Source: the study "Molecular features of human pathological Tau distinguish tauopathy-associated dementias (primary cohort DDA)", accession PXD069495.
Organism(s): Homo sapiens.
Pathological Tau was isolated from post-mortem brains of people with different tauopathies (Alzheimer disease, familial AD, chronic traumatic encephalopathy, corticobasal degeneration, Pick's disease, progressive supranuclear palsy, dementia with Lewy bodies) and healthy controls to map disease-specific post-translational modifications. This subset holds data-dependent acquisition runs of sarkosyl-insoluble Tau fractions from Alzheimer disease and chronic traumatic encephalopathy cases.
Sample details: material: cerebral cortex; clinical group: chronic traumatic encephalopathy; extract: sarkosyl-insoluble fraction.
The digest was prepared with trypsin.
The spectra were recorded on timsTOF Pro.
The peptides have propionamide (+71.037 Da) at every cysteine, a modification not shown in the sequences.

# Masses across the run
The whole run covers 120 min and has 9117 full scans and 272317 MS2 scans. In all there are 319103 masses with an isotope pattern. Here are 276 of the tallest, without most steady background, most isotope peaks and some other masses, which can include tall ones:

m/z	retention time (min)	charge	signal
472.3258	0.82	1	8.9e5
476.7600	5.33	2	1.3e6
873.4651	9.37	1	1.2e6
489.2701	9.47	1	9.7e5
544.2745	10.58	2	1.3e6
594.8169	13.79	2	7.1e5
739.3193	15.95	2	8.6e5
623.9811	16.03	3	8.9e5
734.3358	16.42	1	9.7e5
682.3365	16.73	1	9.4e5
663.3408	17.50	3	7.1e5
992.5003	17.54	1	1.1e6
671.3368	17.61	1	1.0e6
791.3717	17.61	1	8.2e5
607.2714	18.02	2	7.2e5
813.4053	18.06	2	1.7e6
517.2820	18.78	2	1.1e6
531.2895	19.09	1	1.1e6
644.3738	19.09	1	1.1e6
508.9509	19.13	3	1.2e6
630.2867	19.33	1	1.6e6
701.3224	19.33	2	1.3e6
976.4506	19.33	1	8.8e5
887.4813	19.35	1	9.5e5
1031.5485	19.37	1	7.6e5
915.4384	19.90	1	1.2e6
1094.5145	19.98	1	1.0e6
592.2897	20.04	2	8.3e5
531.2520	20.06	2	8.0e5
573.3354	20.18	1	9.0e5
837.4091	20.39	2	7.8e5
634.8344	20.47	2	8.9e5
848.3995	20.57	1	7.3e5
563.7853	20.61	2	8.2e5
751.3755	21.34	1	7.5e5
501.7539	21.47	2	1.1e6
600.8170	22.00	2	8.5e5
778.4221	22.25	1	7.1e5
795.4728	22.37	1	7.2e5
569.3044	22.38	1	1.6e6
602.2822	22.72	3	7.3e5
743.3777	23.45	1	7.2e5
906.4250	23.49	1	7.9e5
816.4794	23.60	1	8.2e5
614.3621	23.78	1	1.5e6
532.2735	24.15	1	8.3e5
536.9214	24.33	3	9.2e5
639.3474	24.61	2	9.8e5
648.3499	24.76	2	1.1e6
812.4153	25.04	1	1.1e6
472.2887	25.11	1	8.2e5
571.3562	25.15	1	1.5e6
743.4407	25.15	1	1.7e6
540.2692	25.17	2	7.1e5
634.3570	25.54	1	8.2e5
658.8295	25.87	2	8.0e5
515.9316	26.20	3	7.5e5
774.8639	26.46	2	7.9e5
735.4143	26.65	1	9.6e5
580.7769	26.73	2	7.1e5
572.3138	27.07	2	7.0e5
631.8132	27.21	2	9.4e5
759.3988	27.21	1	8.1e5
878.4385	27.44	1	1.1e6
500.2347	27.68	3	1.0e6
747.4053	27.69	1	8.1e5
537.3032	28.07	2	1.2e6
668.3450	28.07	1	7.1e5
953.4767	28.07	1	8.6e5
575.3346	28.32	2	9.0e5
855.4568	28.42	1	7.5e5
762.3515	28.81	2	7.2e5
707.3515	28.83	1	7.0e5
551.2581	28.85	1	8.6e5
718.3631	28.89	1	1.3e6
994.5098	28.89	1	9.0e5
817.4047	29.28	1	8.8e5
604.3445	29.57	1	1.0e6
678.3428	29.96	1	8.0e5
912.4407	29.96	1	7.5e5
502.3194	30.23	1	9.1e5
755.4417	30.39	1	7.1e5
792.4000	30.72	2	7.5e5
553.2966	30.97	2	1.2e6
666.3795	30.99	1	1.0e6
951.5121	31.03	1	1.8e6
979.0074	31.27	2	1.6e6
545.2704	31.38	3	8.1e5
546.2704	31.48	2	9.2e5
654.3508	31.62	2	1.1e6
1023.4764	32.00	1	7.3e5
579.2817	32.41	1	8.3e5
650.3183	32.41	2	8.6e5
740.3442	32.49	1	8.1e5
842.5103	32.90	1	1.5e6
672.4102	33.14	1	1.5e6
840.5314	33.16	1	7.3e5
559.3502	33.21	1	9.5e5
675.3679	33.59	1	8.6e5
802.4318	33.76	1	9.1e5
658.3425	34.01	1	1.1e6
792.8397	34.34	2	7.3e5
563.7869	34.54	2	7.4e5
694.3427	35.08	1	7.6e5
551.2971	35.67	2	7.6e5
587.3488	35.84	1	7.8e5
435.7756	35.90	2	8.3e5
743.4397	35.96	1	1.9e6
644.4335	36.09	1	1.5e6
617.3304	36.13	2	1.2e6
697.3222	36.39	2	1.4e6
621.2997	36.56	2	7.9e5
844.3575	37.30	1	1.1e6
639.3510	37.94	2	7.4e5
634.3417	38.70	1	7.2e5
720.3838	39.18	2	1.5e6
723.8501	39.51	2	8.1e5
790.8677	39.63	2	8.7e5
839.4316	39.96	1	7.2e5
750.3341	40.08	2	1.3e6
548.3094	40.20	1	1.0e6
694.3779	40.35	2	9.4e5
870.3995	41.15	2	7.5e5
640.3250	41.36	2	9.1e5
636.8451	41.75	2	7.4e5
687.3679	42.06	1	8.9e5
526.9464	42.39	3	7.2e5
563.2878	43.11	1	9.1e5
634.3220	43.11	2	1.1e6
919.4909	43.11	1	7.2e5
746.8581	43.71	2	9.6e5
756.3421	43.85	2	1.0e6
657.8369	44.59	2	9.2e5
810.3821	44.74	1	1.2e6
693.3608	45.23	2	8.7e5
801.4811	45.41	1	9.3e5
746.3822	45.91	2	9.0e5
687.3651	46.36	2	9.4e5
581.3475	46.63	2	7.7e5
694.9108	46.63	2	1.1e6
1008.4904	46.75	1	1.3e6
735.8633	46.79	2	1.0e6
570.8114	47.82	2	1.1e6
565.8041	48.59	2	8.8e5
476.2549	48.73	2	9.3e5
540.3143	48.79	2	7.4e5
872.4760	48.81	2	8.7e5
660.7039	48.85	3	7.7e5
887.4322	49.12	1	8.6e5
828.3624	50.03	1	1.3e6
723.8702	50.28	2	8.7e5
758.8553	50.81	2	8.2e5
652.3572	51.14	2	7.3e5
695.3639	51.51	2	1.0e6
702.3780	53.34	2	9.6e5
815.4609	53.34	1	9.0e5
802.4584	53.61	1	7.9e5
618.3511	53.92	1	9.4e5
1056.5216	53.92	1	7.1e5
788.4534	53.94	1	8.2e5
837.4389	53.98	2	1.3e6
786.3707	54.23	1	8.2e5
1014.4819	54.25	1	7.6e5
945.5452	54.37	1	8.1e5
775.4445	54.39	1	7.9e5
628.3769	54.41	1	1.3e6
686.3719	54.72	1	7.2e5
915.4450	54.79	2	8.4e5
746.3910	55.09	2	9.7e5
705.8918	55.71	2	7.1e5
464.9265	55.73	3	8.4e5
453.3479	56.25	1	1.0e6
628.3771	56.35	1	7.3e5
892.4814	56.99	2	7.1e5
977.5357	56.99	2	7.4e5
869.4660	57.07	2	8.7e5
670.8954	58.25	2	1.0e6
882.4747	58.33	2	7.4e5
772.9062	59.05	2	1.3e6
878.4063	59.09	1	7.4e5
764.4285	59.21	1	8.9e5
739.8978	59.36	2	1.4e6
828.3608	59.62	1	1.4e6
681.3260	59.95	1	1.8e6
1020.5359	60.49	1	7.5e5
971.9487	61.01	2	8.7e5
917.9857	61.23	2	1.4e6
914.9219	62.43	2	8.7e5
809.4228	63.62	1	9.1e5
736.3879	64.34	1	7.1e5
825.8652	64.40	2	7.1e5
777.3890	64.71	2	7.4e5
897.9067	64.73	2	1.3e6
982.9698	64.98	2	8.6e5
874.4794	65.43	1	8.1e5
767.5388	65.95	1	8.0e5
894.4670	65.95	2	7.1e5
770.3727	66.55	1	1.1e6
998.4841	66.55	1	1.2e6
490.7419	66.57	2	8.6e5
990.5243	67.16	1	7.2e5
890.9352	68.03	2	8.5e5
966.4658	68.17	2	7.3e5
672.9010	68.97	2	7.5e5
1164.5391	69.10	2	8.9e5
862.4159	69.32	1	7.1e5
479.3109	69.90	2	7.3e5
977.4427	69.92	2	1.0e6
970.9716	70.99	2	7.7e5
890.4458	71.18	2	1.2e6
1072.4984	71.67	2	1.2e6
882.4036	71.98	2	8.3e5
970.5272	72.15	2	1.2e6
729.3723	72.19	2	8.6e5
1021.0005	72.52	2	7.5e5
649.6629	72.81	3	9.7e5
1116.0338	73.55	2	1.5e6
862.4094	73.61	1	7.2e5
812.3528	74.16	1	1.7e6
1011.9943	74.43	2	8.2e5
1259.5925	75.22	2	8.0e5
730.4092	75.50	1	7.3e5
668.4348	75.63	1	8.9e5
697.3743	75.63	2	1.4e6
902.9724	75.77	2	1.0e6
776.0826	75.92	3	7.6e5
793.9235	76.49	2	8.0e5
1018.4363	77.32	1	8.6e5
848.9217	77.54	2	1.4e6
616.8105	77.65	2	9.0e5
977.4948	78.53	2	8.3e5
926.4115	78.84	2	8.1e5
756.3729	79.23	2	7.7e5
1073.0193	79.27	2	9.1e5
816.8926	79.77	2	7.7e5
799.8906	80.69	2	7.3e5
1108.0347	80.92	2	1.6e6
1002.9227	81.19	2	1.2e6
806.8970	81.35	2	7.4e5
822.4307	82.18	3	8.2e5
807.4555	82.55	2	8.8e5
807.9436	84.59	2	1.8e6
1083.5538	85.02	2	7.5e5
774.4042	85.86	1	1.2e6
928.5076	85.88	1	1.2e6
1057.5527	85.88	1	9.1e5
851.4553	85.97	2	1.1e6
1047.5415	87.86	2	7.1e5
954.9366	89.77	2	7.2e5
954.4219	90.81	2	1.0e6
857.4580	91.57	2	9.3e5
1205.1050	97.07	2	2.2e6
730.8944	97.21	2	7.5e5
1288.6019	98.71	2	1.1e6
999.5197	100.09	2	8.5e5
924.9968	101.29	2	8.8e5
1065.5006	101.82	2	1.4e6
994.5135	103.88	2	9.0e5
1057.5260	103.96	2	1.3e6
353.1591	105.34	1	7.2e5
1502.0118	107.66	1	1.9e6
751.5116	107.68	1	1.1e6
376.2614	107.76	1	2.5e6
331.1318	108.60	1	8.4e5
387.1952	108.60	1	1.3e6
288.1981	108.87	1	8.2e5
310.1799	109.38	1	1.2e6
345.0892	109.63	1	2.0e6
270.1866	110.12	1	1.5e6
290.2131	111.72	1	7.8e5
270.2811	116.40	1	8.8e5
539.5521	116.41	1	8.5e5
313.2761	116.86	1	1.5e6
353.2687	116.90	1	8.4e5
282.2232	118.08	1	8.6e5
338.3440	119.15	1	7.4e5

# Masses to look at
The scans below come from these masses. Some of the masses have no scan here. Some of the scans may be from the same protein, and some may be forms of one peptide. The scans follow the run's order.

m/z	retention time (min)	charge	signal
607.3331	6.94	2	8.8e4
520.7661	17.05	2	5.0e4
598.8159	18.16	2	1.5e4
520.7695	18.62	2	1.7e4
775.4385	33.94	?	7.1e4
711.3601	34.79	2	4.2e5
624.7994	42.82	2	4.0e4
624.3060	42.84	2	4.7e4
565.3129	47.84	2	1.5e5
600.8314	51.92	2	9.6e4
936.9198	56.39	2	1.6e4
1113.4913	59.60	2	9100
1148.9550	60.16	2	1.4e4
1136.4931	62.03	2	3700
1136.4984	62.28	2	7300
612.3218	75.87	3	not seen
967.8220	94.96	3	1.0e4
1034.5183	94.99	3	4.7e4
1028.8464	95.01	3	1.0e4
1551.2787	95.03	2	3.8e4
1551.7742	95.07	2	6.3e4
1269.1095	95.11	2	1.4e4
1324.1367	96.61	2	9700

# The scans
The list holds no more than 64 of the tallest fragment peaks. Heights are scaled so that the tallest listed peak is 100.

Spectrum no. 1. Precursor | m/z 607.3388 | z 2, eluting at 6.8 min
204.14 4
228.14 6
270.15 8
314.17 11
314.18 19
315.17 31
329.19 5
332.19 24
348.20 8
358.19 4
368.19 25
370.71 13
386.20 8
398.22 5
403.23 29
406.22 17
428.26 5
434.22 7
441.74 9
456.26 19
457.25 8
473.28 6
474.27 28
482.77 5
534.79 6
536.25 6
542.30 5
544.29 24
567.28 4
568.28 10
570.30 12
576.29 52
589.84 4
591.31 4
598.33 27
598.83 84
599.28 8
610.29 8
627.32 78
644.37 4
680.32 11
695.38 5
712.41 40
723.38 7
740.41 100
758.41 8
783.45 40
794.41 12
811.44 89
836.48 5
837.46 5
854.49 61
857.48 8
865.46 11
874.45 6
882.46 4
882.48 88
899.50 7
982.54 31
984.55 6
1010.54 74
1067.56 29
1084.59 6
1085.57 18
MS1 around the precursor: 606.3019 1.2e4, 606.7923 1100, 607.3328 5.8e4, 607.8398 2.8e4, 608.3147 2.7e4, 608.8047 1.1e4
What each peak is: 332.19 (y3) | 403.23 (y4) | 474.27 (y5) | 644.37 (y7) | 758.41 (y8) | 857.48 (y9) | 228.14 (b2) | 456.26 (b4) | 570.30 (b5) | 627.32 (b6) | 314.17 (b6++) | 740.41 (b7) | 370.71 (b7++) | 811.44 (b8) | 406.22 (b8++) | 882.48 (b9) | 441.74 (b9++) | 1010.54 (b10) | 1067.56 (b11) | 314.18 (y3-H2O) | 315.17 (y3-NH3) | 386.20 (y4-NH3) | 723.38 (b7-NH3) | 794.41 (b8-NH3) | 865.46 (b9-NH3) | 329.19 (a3) | 428.26 (a4) | 542.30 (a5) | 712.41 (a7) | 783.45 (a8) | 854.49 (a9) | 982.54 (a10) | 598.33 (parent-H2O++) | 598.83 (parent-NH3++)
Peptide matches:
1) RAEVNGLAAQGK: 99%

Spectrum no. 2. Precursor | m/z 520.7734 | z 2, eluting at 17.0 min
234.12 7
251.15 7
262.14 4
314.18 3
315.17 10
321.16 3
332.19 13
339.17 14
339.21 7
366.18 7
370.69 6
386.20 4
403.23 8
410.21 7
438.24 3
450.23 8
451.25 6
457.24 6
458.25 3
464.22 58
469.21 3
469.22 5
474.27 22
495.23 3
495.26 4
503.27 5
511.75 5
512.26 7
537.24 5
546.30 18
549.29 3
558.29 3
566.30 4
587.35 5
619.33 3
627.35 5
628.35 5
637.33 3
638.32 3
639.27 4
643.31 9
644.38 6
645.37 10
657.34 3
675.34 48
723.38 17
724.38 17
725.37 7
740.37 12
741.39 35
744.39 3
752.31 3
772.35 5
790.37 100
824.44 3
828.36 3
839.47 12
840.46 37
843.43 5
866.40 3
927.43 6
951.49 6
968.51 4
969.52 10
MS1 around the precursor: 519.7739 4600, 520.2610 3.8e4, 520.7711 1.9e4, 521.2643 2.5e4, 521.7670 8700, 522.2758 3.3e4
Relative to scan 1, the neutral mass is about 173.13 Da lighter. Recurring here: scan 1's y3, y4, y5 and y7. Shifted by that mass: that scan's b8 to 638.32 (b7 here).
What each peak is: 332.19 (y3) | 403.23 (y4) | 474.27 (y5) | 587.35 (y6) | 644.38 (y7) | 741.39 (y8) | 840.46 (y9) | 969.52 (y10) | 638.32 (b7) | 314.18 (y3-H2O) | 315.17 (y3-NH3) | 386.20 (y4-NH3) | 457.24 (y5-NH3) | 627.35 (y7-NH3) | 951.49 (y10-H2O) | 512.26 (parent-NH3++)
Peptide matches:
1) AEVN[Ammonia-loss]GLAAQGK: 75%

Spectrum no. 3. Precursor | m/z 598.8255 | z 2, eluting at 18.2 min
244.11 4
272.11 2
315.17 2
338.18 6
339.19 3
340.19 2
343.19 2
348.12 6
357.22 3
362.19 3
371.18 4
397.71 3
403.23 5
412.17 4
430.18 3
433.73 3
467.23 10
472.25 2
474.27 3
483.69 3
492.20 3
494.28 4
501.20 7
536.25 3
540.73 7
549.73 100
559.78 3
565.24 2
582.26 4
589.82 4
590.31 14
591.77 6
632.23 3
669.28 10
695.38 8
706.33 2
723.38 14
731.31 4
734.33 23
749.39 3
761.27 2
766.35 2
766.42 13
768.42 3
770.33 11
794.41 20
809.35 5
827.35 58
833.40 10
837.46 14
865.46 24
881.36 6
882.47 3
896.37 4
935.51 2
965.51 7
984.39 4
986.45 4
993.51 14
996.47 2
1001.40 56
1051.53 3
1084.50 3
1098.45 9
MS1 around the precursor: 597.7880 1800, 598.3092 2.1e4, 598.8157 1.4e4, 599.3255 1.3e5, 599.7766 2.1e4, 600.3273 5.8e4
What each peak is: 403.23 (y4) | 474.27 (y5) | 723.38 (b7) | 362.19 (b7++) | 794.41 (b8) | 397.71 (b8++) | 865.46 (b9) | 993.51 (b10) | 315.17 (y3-NH3) | 536.25 (b5-NH3) | 695.38 (a7) | 766.42 (a8) | 837.46 (a9) | 965.51 (a10) | 589.82 (parent-H2O++) | 590.31 (parent-NH3++)
Peptide matches:
1) RAEVN[Ammonia-loss]GLAAQGK: 35%

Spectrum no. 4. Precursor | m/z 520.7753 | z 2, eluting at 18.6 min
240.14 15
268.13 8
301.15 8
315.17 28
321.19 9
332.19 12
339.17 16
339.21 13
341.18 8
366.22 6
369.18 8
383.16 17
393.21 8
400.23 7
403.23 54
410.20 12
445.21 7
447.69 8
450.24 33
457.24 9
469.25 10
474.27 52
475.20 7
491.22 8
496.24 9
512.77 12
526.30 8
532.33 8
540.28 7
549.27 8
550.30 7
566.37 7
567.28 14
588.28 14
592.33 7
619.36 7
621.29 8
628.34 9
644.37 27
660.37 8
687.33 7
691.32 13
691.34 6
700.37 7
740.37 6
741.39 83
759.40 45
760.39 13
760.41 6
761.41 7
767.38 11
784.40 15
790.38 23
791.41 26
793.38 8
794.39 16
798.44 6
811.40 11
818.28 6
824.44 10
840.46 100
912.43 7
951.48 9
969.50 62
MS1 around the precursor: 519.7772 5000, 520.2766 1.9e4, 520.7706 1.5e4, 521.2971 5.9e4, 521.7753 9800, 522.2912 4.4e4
Relative to scan 1, this peptide measures about 173.13 Da lighter. The peaks in common include that scan's y3, y4, y5 and y7. Shifted by that mass: that scan's b7 to 567.28 (b6 here).
What each peak is: 332.19 (y3) | 403.23 (y4) | 474.27 (y5) | 644.37 (y7) | 741.39 (y8) | 840.46 (y9) | 969.50 (y10) | 567.28 (b6) | 315.17 (y3-NH3) | 457.24 (y5-NH3) | 951.48 (y10-H2O) | 549.27 (b6-H2O) | 621.29 (b7-NH3) | 691.34 (b8-H2O) | 339.17 (int. N[Ammonia-loss]GLA)
Peptide matches:
1) AEVN[Ammonia-loss]GLAAQGK: 75%

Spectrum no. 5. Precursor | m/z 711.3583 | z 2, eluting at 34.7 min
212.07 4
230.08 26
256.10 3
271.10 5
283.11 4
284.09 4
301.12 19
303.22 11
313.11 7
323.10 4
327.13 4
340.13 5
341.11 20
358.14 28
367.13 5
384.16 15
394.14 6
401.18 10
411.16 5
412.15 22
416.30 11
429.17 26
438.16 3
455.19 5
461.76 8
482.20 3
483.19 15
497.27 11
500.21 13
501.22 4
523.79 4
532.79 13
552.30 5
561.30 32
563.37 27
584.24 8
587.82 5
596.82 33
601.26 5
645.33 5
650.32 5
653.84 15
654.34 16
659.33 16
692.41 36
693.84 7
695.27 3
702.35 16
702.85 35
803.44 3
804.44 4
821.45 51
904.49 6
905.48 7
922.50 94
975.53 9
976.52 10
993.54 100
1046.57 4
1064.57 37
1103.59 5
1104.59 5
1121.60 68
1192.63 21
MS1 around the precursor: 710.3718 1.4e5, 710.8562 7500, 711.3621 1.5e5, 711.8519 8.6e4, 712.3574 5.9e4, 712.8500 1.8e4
What each peak is: 303.22 (y2) | 416.30 (y3) | 563.37 (y4) | 692.41 (y5) | 821.45 (y6) | 922.50 (y7) | 461.76 (y7++) | 993.54 (y8) | 497.27 (y8++) | 1064.57 (y9) | 532.79 (y9++) | 1121.60 (y10) | 561.30 (y10++) | 1192.63 (y11) | 596.82 (y11++) | 653.84 (y12++) | 230.08 (b2) | 301.12 (b3) | 358.14 (b4) | 429.17 (b5) | 500.21 (b6) | 601.26 (b7) | 803.44 (y6-H2O) | 804.44 (y6-NH3) | 904.49 (y7-H2O) | 905.48 (y7-NH3) | 975.53 (y8-H2O) | 976.52 (y8-NH3) | 1046.57 (y9-H2O) | 523.79 (y9-H2O++) | 1103.59 (y10-H2O) | 1104.59 (y10-NH3) | 552.30 (y10-H2O++) | 587.82 (y11-H2O++) | 645.33 (y12-NH3++) | 212.07 (b2-H2O) | 283.11 (b3-H2O) | 284.09 (b3-NH3) | 340.13 (b4-H2O) | 341.11 (b4-NH3) | 411.16 (b5-H2O) | 412.15 (b5-NH3) | 482.20 (b6-H2O) | 483.19 (b6-NH3) | 584.24 (b7-NH3) | 401.18 (a5) | 702.35 (parent-H2O++) | 702.85 (parent-NH3++) | 654.34 (y12++ isotope)
Peptide matches:
1) DNAGAATEEFIKR: 99%

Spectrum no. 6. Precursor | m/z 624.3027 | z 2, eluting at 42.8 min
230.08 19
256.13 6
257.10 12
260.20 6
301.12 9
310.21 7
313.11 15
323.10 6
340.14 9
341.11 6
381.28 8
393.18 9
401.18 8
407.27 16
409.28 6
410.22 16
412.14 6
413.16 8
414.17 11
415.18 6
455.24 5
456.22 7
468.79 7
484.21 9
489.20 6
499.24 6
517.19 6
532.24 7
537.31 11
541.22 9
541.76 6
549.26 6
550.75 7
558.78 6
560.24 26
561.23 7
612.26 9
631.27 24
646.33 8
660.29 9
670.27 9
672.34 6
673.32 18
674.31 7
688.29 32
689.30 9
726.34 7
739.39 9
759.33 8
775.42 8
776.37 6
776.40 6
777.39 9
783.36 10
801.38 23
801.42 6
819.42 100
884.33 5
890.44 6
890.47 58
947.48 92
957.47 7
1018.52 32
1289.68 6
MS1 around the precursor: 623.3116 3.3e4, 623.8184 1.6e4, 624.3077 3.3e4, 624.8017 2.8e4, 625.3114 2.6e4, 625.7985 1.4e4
What each peak is: 260.20 (y2) | 407.27 (y3) | 819.42 (y7) | 410.22 (y7++) | 890.47 (y8) | 947.48 (y9) | 1018.52 (y10) | 230.08 (b2) | 301.12 (b3) | 801.42 (y7-H2O) | 341.11 (b4-NH3) | 412.14 (b5-NH3) | 489.20 (int. T[Dehydrated]EEF)
Peptide matches:
1) DNAGAAT[Dehydrated]EEFIK: 45%
2) DNAGAATE[Dehydrated]EFIK: 20%
3) DNAGAATEE[Dehydrated]FIK: 20%

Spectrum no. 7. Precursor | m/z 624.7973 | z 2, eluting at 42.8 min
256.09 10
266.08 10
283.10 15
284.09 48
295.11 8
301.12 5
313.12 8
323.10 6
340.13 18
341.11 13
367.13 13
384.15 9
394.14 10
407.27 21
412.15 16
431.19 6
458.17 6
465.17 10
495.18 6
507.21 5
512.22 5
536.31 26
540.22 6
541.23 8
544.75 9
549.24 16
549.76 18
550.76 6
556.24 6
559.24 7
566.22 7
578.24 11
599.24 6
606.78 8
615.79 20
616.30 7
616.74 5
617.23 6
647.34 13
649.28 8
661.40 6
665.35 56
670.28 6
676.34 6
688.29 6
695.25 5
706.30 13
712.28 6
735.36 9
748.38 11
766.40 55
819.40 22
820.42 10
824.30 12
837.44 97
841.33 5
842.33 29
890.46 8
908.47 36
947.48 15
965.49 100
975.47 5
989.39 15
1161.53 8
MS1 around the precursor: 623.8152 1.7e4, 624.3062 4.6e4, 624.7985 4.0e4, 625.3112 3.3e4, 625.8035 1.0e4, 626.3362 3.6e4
What each peak is: 407.27 (y3) | 536.31 (y4) | 665.35 (y5) | 766.40 (y6) | 837.44 (y7) | 908.47 (y8) | 965.49 (y9) | 284.09 (b3) | 341.11 (b4) | 412.15 (b5) | 842.33 (b9) | 989.39 (b10) | 647.34 (y5-H2O) | 748.38 (y6-H2O) | 820.42 (y7-NH3) | 890.46 (y8-H2O) | 947.48 (y9-H2O) | 266.08 (b3-H2O) | 323.10 (b4-H2O) | 394.14 (b5-H2O) | 465.17 (b6-H2O) | 566.22 (b7-H2O) | 695.25 (b8-H2O) | 824.30 (b9-H2O) | 256.09 (a3) | 313.12 (a4) | 615.79 (parent-H2O++) | 507.21 (int. TEEF)
Peptide matches:
1) DN[Ammonia-loss]AGAATEEFIK: 70%

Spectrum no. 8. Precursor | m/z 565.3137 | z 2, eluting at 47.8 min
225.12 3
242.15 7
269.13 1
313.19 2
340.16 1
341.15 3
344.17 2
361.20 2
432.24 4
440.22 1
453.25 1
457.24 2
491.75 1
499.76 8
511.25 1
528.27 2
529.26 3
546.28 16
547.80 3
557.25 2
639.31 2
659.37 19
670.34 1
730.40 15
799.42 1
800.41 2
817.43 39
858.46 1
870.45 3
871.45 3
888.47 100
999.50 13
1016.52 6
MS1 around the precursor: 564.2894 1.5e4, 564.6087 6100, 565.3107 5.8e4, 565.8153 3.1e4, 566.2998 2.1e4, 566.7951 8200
What each peak is: 361.20 (y2) | 432.24 (y3) | 546.28 (y4) | 659.37 (y5) | 730.40 (y6) | 817.43 (y7) | 888.47 (y8) | 1016.52 (y9) | 242.15 (b2) | 313.19 (b3) | 344.17 (y2-NH3) | 529.26 (y4-NH3) | 799.42 (y7-H2O) | 800.41 (y7-NH3) | 870.45 (y8-H2O) | 871.45 (y8-NH3) | 999.50 (y9-NH3) | 499.76 (y9-H2O++) | 225.12 (b2-NH3) | 453.25 (b5-H2O)
Peptide matches:
1) LQASALNAWR: 99%

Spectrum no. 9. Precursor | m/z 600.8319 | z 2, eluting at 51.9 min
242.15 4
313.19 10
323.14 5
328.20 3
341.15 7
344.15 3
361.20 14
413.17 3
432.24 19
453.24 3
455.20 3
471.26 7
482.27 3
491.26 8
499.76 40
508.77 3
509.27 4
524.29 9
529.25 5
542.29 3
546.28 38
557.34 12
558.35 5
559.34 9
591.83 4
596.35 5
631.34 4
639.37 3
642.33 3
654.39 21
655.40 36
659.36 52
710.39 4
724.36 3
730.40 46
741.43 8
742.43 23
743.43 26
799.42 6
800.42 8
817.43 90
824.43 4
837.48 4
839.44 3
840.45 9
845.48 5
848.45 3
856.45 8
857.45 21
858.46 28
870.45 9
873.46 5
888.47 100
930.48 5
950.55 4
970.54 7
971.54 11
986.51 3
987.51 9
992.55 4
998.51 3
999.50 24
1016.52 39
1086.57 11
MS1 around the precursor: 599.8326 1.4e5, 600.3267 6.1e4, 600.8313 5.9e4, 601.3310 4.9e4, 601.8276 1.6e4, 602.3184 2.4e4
Compared with scan 8, the neutral mass is about 71.04 Da heavier. Recurring here: that scan's y2, y3, y4, y5, y6, y7, y8 and y9. Shifted by that mass: scan 8's b2 to 313.19 (b3 here).
What each peak is: 361.20 (y2) | 432.24 (y3) | 546.28 (y4) | 659.36 (y5) | 730.40 (y6) | 817.43 (y7) | 888.47 (y8) | 1016.52 (y9) | 508.77 (y9++) | 313.19 (b3) | 471.26 (b5) | 542.29 (b6) | 840.45 (b9) | 529.25 (y4-NH3) | 642.33 (y5-NH3) | 799.42 (y7-H2O) | 800.42 (y7-NH3) | 870.45 (y8-H2O) | 998.51 (y9-H2O) | 999.50 (y9-NH3) | 499.76 (y9-H2O++) | 453.24 (b5-H2O) | 524.29 (b6-H2O) | 591.83 (parent-H2O++) | 242.15 (int. LQ)
Peptide matches:
1) ALQASALNAWR: 99%
Probable second peptide in the scan: LDIDSPPITAR, 2+, precursor 599.33. Ions: 557.34 (y5) | 654.39 (y6) | 741.43 (y7) | 856.45 (y8)

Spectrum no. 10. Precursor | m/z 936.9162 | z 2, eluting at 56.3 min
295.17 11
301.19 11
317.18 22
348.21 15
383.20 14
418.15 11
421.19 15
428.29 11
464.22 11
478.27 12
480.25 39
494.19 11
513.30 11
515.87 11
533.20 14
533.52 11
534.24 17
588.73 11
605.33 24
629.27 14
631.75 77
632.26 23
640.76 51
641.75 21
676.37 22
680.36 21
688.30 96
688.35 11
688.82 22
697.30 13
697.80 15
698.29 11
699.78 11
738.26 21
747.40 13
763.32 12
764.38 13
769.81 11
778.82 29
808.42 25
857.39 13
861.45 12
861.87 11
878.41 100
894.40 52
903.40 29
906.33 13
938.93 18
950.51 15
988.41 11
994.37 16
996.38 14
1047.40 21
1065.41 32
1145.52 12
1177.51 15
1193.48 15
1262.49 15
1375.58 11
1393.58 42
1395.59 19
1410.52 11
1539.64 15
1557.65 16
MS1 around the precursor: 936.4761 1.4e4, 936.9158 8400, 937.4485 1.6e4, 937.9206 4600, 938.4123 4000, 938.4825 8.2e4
What each peak is: 317.18 (y3) | 480.25 (y4) | 680.36 (y6) | 808.42 (y7) | 494.19 (b5) | 738.26 (b7) | 994.37 (b11) | 1065.41 (b12) | 1193.48 (b13) | 1393.58 (b15) | 861.45 (y8-H2O) | 1047.40 (b12-H2O) | 1262.49 (b14-H2O) | 1375.58 (b15-H2O) | 1539.64 (b16-NH3)
Peptide matches:
1) YEGSGEDGGAAAQSLYIAN: 90%

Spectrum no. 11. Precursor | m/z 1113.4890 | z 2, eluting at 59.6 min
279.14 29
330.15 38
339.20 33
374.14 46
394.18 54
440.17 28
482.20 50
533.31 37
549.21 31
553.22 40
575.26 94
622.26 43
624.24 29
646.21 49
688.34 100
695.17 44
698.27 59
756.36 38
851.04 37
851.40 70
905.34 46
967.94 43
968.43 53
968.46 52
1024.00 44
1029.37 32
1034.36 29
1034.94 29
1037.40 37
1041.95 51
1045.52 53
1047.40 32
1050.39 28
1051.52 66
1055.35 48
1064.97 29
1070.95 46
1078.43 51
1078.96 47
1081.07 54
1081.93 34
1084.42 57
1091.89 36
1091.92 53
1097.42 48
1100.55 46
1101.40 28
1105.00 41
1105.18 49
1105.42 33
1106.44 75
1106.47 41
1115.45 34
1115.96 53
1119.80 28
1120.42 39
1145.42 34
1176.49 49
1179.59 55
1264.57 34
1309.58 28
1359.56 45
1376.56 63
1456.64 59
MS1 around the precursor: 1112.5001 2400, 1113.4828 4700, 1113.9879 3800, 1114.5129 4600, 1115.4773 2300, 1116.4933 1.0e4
What each peak is: 575.26 (y5) | 688.34 (y6) | 851.40 (y7) | 1051.52 (y9) | 1179.59 (y10) | 905.34 (b10) | 1047.40 (b12)
Peptide matches:
1) YEGS[Dehydrated]GEDGGAAAQSLYIANHAY: 10%
2) YEGSGED[Dehydrated]GGAAAQSLYIANHAY: 10%
3) YE[Dehydrated]GSGEDGGAAAQSLYIANHAY: 10%
4) YEGSGE[Dehydrated]DGGAAAQSLYIANHAY: 10%

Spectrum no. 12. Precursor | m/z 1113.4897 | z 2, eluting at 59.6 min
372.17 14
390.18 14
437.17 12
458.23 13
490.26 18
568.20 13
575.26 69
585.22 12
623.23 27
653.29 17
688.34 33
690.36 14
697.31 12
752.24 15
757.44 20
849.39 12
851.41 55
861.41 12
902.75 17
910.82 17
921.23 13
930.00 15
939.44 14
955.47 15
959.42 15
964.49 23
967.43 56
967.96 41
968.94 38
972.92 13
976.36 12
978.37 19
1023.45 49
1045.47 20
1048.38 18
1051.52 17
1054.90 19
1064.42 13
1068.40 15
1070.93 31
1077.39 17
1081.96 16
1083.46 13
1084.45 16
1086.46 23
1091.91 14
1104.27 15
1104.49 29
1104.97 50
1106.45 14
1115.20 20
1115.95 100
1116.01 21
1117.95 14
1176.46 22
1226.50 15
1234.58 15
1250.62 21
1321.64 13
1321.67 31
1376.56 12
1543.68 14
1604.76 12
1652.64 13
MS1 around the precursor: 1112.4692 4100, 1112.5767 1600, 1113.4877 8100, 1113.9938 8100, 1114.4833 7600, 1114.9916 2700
What each peak is: 390.18 (y3) | 575.26 (y5) | 688.34 (y6) | 851.41 (y7) | 964.49 (y8) | 1051.52 (y9) | 1250.62 (y11) | 1321.67 (y12) | 967.43 (y20++) | 437.17 (b4) | 623.23 (b6) | 976.36 (b11) | 372.17 (y3-H2O) | 1023.45 (y21-NH3++) | 1104.49 (parent-H2O++) | 1104.97 (parent-NH3++)
Peptide matches:
1) YEGSGED[Dehydrated]GGAAAQSLYIANHAY: 60%
2) YEGSGE[Dehydrated]DGGAAAQSLYIANHAY: 15%
3) YEGS[Dehydrated]GEDGGAAAQSLYIANHAY: 5%

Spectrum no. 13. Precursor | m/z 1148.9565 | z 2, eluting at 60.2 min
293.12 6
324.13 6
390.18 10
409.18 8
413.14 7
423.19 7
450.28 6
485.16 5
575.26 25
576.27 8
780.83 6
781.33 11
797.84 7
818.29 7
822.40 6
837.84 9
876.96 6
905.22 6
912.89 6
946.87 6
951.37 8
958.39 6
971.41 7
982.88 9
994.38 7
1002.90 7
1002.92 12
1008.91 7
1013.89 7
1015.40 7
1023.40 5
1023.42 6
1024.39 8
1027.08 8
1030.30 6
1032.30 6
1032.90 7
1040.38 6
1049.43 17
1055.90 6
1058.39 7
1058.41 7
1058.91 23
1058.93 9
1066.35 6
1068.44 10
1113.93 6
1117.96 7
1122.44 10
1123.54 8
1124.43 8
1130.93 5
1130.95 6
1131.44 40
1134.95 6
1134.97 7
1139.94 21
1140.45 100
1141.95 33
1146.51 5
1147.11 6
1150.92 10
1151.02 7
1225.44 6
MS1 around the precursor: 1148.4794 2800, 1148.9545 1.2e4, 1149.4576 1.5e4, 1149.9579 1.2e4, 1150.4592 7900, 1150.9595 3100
What each peak is: 390.18 (y3) | 575.26 (y5) | 1002.90 (y20++) | 293.12 (b2) | 905.22 (b9) | 1058.41 (b21++) | 994.38 (y20-NH3++) | 1058.91 (y21-NH3++) | 1013.89 (b20-H2O++) | 1049.43 (b21-H2O++) | 1139.94 (parent-H2O++) | 1140.45 (parent-NH3++)
Peptide matches:
1) YEGSGEDGGAAAQSLYIANHAY with an iron(III) ion in place of three protons (+52.911 Da); the site is not settled: 30%

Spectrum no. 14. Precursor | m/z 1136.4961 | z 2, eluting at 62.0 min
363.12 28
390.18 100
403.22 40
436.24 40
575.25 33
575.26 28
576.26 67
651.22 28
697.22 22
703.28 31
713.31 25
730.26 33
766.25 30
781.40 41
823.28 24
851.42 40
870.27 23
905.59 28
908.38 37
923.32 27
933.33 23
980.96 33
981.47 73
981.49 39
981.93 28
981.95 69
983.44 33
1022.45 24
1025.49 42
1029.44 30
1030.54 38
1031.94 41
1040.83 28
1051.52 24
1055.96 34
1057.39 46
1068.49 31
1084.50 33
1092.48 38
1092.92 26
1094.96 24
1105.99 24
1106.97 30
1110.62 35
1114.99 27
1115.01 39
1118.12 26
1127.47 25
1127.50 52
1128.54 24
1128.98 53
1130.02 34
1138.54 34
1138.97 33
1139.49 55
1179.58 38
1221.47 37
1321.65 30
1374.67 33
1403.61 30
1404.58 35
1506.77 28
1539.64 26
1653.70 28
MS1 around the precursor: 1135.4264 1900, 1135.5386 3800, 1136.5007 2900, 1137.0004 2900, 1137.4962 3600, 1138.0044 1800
What each peak is: 390.18 (y3) | 575.25 (y5) | 851.42 (y7) | 1051.52 (y9) | 1179.58 (y10) | 1321.65 (y12) | 651.22 (b6) | 766.25 (b7) | 823.28 (b8) | 1221.47 (b13) | 1374.67 (y13-H2O) | 1031.94 (y21-H2O++) | 933.33 (b10-H2O) | 1404.58 (b15-NH3) | 1127.50 (parent-H2O++)
Peptide matches:
1) [Formyl]-YEGSGEDGGAAAQSLYIANHAY: 35%

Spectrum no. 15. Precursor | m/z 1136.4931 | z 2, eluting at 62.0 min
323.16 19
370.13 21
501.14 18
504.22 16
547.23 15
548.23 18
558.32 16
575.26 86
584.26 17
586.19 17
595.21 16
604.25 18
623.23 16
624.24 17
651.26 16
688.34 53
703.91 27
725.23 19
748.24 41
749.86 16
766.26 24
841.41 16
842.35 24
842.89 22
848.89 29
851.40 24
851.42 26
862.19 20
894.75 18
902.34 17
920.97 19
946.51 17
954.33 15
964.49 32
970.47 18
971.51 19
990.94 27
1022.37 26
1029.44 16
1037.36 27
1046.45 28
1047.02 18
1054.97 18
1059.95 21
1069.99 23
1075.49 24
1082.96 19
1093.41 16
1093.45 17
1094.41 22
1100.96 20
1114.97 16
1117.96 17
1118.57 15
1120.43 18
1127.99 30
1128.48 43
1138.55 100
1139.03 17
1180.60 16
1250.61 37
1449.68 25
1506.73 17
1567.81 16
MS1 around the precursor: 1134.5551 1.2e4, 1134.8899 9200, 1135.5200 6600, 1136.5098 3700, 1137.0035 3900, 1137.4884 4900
What each peak is: no ion series assigned
Peptide matches: no reliable match

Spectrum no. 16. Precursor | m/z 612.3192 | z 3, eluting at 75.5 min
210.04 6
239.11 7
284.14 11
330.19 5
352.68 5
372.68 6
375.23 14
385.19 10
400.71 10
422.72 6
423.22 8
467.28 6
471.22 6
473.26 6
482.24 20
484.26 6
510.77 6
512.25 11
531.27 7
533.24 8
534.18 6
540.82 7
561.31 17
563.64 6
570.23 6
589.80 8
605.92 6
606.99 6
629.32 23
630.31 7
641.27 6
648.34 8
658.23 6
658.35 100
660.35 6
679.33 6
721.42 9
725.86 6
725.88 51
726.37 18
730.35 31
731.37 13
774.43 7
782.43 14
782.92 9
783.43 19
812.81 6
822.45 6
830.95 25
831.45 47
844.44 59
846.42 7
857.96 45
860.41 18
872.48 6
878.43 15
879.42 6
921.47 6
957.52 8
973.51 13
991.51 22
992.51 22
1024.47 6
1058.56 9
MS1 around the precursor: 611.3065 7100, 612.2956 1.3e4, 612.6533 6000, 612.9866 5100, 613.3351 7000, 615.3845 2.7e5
What each peak is: 629.32 (y5) | 730.35 (y6) | 725.88 (y12++) | 484.26 (y12+++) | 782.43 (y13++) | 830.95 (y14++) | 385.19 (b3) | 482.24 (b4) | 921.47 (b7) | 992.51 (b8) | 822.45 (y14-NH3++) | 721.42 (int. PRPWAL) | 831.45 (y14++ isotope)
Peptide matches:
1) CPLPRPWALTFSYGR: 98%
Probable second peptide in the scan: YKEQVETLWPWIDK, 3+, precursor 612.32. Ions: 375.23 (y3) | 561.31 (y4) | 648.34 (b5) | 658.35 (y5) | 844.44 (y6) | 878.43 (b7) | 957.52 (y7) | 991.51 (b8) | 1058.56 (y8)

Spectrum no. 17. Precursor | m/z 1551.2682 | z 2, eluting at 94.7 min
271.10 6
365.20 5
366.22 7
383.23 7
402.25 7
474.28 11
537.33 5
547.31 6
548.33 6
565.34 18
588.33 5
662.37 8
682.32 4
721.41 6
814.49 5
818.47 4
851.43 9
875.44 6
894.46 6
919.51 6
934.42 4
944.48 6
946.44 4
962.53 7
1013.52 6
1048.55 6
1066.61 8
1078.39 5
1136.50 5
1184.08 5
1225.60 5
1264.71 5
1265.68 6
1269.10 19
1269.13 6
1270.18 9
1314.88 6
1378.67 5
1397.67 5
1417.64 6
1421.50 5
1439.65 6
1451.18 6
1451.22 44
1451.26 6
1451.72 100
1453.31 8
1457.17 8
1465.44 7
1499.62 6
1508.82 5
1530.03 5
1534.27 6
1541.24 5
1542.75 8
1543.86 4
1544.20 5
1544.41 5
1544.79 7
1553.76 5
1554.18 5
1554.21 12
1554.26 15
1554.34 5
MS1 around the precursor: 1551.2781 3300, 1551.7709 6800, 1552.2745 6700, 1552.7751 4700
What each peak is: 402.25 (y3) | 1048.55 (y9) | 1269.13 (y24++) | 1451.22 (y28++) | 565.34 (b6) | 662.37 (b7) | 818.47 (b9) | 919.51 (b10) | 1066.61 (b11) | 1508.82 (b16) | 944.48 (y8-NH3) | 1542.75 (parent-NH3++) | 1451.72 (y28++ isotope)
Peptide matches:
1) TVPPAVPGVTFLSGGQSEEEASFNLNAINR: 90%

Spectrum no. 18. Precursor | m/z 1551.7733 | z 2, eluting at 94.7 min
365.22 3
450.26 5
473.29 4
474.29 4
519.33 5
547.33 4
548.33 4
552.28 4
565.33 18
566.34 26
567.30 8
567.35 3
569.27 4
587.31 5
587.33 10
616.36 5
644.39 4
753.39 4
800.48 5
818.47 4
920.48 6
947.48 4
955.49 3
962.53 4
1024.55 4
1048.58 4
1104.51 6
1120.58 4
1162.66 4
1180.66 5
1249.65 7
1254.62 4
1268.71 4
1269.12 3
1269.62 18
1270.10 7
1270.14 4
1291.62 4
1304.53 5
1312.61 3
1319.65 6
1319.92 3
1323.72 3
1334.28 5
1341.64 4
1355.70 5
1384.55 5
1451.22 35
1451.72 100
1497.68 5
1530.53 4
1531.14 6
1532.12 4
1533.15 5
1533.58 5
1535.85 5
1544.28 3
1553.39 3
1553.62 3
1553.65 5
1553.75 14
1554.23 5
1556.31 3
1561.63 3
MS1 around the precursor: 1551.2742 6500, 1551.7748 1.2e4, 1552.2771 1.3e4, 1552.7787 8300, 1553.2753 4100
What each peak is: 473.29 (y4) | 587.33 (y5) | 1120.58 (y10) | 1269.62 (y24++) | 1451.72 (y28++) | 565.33 (b6) | 818.47 (b9) | 1323.72 (b14) | 547.33 (b6-H2O) | 644.39 (b7-H2O) | 1048.58 (b11-H2O)
Peptide matches:
1) TVPPAVPGVTFLSGGQSEEEASFN[Deamidated]LNAINR: 45%

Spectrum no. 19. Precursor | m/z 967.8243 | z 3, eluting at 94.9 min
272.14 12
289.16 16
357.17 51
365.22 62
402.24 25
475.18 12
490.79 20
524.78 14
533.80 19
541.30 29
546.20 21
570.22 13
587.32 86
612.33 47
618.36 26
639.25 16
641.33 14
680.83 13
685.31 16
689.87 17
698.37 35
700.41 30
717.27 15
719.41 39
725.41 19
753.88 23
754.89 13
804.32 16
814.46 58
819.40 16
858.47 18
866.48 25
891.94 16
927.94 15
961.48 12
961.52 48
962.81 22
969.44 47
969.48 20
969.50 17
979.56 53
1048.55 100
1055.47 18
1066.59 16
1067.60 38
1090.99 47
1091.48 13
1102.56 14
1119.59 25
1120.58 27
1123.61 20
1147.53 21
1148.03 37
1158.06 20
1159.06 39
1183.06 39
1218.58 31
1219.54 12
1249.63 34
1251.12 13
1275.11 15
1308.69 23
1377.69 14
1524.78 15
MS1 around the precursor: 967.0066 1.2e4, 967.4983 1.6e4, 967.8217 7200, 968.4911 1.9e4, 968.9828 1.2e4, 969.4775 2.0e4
What each peak is: 289.16 (y2) | 402.24 (y3) | 587.32 (y5) | 700.41 (y6) | 814.46 (y7) | 961.52 (y8) | 1048.55 (y9) | 524.78 (y9++) | 1119.59 (y10) | 1377.69 (y12) | 753.88 (y13++) | 365.22 (b4) | 618.36 (b7) | 719.41 (b8) | 866.48 (b9) | 979.56 (b10) | 1066.59 (b11) | 1123.61 (b12) | 1308.69 (b14) | 1524.78 (b16) | 272.14 (y2-NH3) | 1102.56 (y10-NH3) | 680.83 (y12-NH3++) | 1183.06 (y22-H2O++) | 1120.58 (y10 isotope)
Peptide matches:
1) PPAVPGVTFLSGGQSEEEASFNLNAINR: 99%

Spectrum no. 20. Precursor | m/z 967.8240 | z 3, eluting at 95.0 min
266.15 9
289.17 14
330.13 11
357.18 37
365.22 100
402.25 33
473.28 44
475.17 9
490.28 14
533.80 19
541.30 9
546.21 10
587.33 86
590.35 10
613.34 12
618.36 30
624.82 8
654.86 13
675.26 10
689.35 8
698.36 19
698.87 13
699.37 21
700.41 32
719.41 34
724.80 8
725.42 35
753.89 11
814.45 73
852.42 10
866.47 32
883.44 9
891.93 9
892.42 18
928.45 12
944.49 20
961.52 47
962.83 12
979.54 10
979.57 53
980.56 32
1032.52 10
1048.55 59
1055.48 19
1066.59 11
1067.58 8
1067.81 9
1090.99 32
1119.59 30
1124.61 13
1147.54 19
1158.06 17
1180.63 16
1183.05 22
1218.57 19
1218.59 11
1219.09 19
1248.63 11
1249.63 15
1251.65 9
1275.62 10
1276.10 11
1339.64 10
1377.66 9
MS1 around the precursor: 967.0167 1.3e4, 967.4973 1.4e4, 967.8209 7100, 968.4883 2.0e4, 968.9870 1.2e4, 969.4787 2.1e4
Same precursor as scan 19 and at about the same time. Shared peaks include that scan's y3, y5, y6, y7, y8, y9, y10 and y12.
What each peak is: 289.17 (y2) | 402.25 (y3) | 473.28 (y4) | 587.33 (y5) | 700.41 (y6) | 814.45 (y7) | 961.52 (y8) | 1048.55 (y9) | 1119.59 (y10) | 1248.63 (y11) | 624.82 (y11++) | 1377.66 (y12) | 689.35 (y12++) | 266.15 (b3) | 365.22 (b4) | 618.36 (b7) | 719.41 (b8) | 866.47 (b9) | 979.57 (b10) | 1066.59 (b11) | 1180.63 (b13) | 944.49 (y8-NH3) | 475.17 (int. SEEE) | 1249.63 (y11 isotope)
Peptide matches:
1) PPAVPGVTFLSGGQSEEEASFNLNAINR: 99%

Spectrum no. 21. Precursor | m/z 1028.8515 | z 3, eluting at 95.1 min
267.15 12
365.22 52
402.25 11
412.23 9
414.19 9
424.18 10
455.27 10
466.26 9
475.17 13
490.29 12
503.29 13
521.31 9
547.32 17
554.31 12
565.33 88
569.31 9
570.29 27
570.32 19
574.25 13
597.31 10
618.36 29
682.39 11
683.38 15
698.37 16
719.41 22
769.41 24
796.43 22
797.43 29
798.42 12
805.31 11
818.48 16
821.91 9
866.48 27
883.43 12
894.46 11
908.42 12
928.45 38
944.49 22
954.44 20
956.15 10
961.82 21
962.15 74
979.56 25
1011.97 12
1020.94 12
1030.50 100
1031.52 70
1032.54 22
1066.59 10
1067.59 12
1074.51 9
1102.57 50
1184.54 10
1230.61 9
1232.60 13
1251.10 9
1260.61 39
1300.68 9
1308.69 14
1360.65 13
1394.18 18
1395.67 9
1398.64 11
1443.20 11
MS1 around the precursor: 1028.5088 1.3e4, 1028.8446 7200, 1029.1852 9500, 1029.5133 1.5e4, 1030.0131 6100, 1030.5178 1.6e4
What each peak is: 402.25 (y3) | 570.29 (y5) | 683.38 (y6) | 797.43 (y7) | 944.49 (y8) | 1031.52 (y9) | 1102.57 (y10) | 1360.65 (y12) | 1260.61 (y24++) | 1394.18 (y27++) | 962.15 (y28+++) | 466.26 (b5) | 565.33 (b6) | 719.41 (b8) | 818.48 (b9) | 1066.59 (b11) | 455.27 (y4-H2O) | 1074.51 (y20-H2O++) | 547.32 (b6-H2O) | 475.17 (int. SEEE) | 521.31 (int. PAVPGV) | 1067.59 (b11 isotope)
Peptide matches:
1) TVPPAVPGVTFLSGGQSEEEASFNLN[Ammonia-loss]AINR: 30%
2) TVPPAVPGVTFLSGGQSEEEASFNLNAIN[Ammonia-loss]R: 5%

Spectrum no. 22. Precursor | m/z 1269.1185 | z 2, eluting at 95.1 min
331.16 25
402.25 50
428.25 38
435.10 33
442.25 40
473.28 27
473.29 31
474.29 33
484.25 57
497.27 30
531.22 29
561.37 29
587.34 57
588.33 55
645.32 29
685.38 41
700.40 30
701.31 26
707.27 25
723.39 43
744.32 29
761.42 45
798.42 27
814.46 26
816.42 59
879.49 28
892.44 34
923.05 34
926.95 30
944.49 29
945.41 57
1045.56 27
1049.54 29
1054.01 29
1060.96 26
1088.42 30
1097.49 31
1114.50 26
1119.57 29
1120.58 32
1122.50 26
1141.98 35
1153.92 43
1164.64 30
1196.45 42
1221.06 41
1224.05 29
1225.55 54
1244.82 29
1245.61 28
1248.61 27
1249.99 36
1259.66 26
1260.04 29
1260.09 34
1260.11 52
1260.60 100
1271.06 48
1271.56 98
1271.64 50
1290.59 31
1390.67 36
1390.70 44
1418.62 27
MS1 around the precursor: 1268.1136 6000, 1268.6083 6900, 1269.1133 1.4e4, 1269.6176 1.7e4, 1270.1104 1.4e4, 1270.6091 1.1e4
Against scan 20, the neutral mass is about 364.23 Da lighter. Recurring here: that scan's y3, y4, y5, y6, y7 and y10. Shifted by that mass: scan 20's b13 to 816.42 (b9 here).
What each peak is: 402.25 (y3) | 473.28 (y4) | 587.34 (y5) | 700.40 (y6) | 814.46 (y7) | 1119.57 (y10) | 816.42 (b9) | 944.49 (b10) | 1418.62 (b14) | 484.25 (b5-H2O) | 798.42 (b9-H2O) | 1260.11 (parent-H2O++) | 1260.60 (parent-NH3++) | 1120.58 (y10 isotope)
Peptide matches:
1) PGVTFLSGGQSEEEASFNLNAINR: 90%

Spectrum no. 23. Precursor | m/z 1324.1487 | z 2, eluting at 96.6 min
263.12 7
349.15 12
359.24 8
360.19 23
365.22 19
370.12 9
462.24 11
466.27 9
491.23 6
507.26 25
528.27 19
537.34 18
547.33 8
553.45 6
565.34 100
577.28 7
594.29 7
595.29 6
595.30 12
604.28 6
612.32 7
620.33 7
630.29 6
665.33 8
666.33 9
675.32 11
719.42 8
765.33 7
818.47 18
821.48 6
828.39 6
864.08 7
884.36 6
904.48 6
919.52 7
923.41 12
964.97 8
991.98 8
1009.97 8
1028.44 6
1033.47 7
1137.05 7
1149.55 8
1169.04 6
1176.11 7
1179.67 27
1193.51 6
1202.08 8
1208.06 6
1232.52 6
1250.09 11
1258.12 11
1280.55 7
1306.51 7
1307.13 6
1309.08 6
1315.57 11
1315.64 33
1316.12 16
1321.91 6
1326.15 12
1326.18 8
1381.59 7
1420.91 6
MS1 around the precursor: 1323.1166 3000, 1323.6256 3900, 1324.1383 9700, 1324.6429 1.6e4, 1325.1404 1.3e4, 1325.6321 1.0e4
Compared with scan 17, the neutral mass is about 454.24 Da lighter. Recurring here: scan 17's b6, b9 and b10.
What each peak is: 360.19 (y3) | 507.26 (y4) | 594.29 (y5) | 665.33 (y6) | 923.41 (y8) | 1381.59 (y13) | 466.27 (b5) | 565.34 (b6) | 818.47 (b9) | 919.52 (b10) | 1179.67 (b12) | 547.33 (b6-H2O) | 537.34 (a6) | 1315.64 (parent-NH3++) | 349.15 (int. SFN) | 365.22 (int. VPPA)
Peptide matches:
1) TVPPAVPGVTFLSGGQSEEEASFNLN: 90%

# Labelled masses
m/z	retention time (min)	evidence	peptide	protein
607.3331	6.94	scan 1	RAEVNGLAAQGK	ALDOC
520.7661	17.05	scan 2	AEVN[Ammonia-loss]GLAAQGK (uncertain)	ALDOC, if the peptide is right
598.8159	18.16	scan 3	RAEVN[Ammonia-loss]GLAAQGK (only a guess)	ALDOC, if the peptide is right
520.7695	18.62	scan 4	AEVN[Ammonia-loss]GLAAQGK (uncertain)	ALDOC, if the peptide is right
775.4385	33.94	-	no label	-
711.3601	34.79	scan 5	DNAGAATEEFIKR	ALDOC
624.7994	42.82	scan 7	DN[Ammonia-loss]AGAATEEFIK (uncertain)	ALDOC, if the peptide is right
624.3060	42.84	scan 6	DNAGAAT[Dehydrated]EEFIK (site uncertain)	ALDOC
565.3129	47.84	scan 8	LQASALNAWR	ALDOC
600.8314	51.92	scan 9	ALQASALNAWR	ALDOC
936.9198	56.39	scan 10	YEGSGEDGGAAAQSLYIAN	ALDOC
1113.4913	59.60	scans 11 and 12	YEGSGED[Dehydrated]GGAAAQSLYIANHAY (uncertain)	ALDOC, if the peptide is right
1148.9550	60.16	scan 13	YEGSGEDGGAAAQSLYIANHAY with an iron(III) ion in place of three protons (+52.911 Da); the site is not settled (only a guess)	ALDOC, if the peptide is right
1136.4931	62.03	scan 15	no label	-
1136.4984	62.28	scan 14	[Formyl]-YEGSGEDGGAAAQSLYIANHAY (only a guess)	ALDOC, if the peptide is right
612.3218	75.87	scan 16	CPLPRPWALTFSYGR	ALDOC
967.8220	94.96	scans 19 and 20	PPAVPGVTFLSGGQSEEEASFNLNAINR	ALDOC
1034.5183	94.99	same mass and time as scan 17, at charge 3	TVPPAVPGVTFLSGGQSEEEASFNLNAINR	ALDOC
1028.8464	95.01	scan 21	TVPPAVPGVTFLSGGQSEEEASFNLN[Ammonia-loss]AINR (only a guess)	ALDOC, if the peptide is right
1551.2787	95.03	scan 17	TVPPAVPGVTFLSGGQSEEEASFNLNAINR	ALDOC
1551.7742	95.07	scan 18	TVPPAVPGVTFLSGGQSEEEASFN[Deamidated]LNAINR (only a guess)	ALDOC, if the peptide is right
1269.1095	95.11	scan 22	PGVTFLSGGQSEEEASFNLNAINR	ALDOC
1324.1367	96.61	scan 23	TVPPAVPGVTFLSGGQSEEEASFNLN	ALDOC

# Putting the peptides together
- Scans 1, 5, 6, 8, 9, 10, 16, 17, 19, 20, 22 and 23: 11 peptides of Fructose-bisphosphate aldolase C (ALDOC, P09972). These scans cover residues 260-315 and 319-361 of its 364 residues. Scans 2, 3, 4, 7, 11, 12, 13, 14, 18 and 21 may belong here too.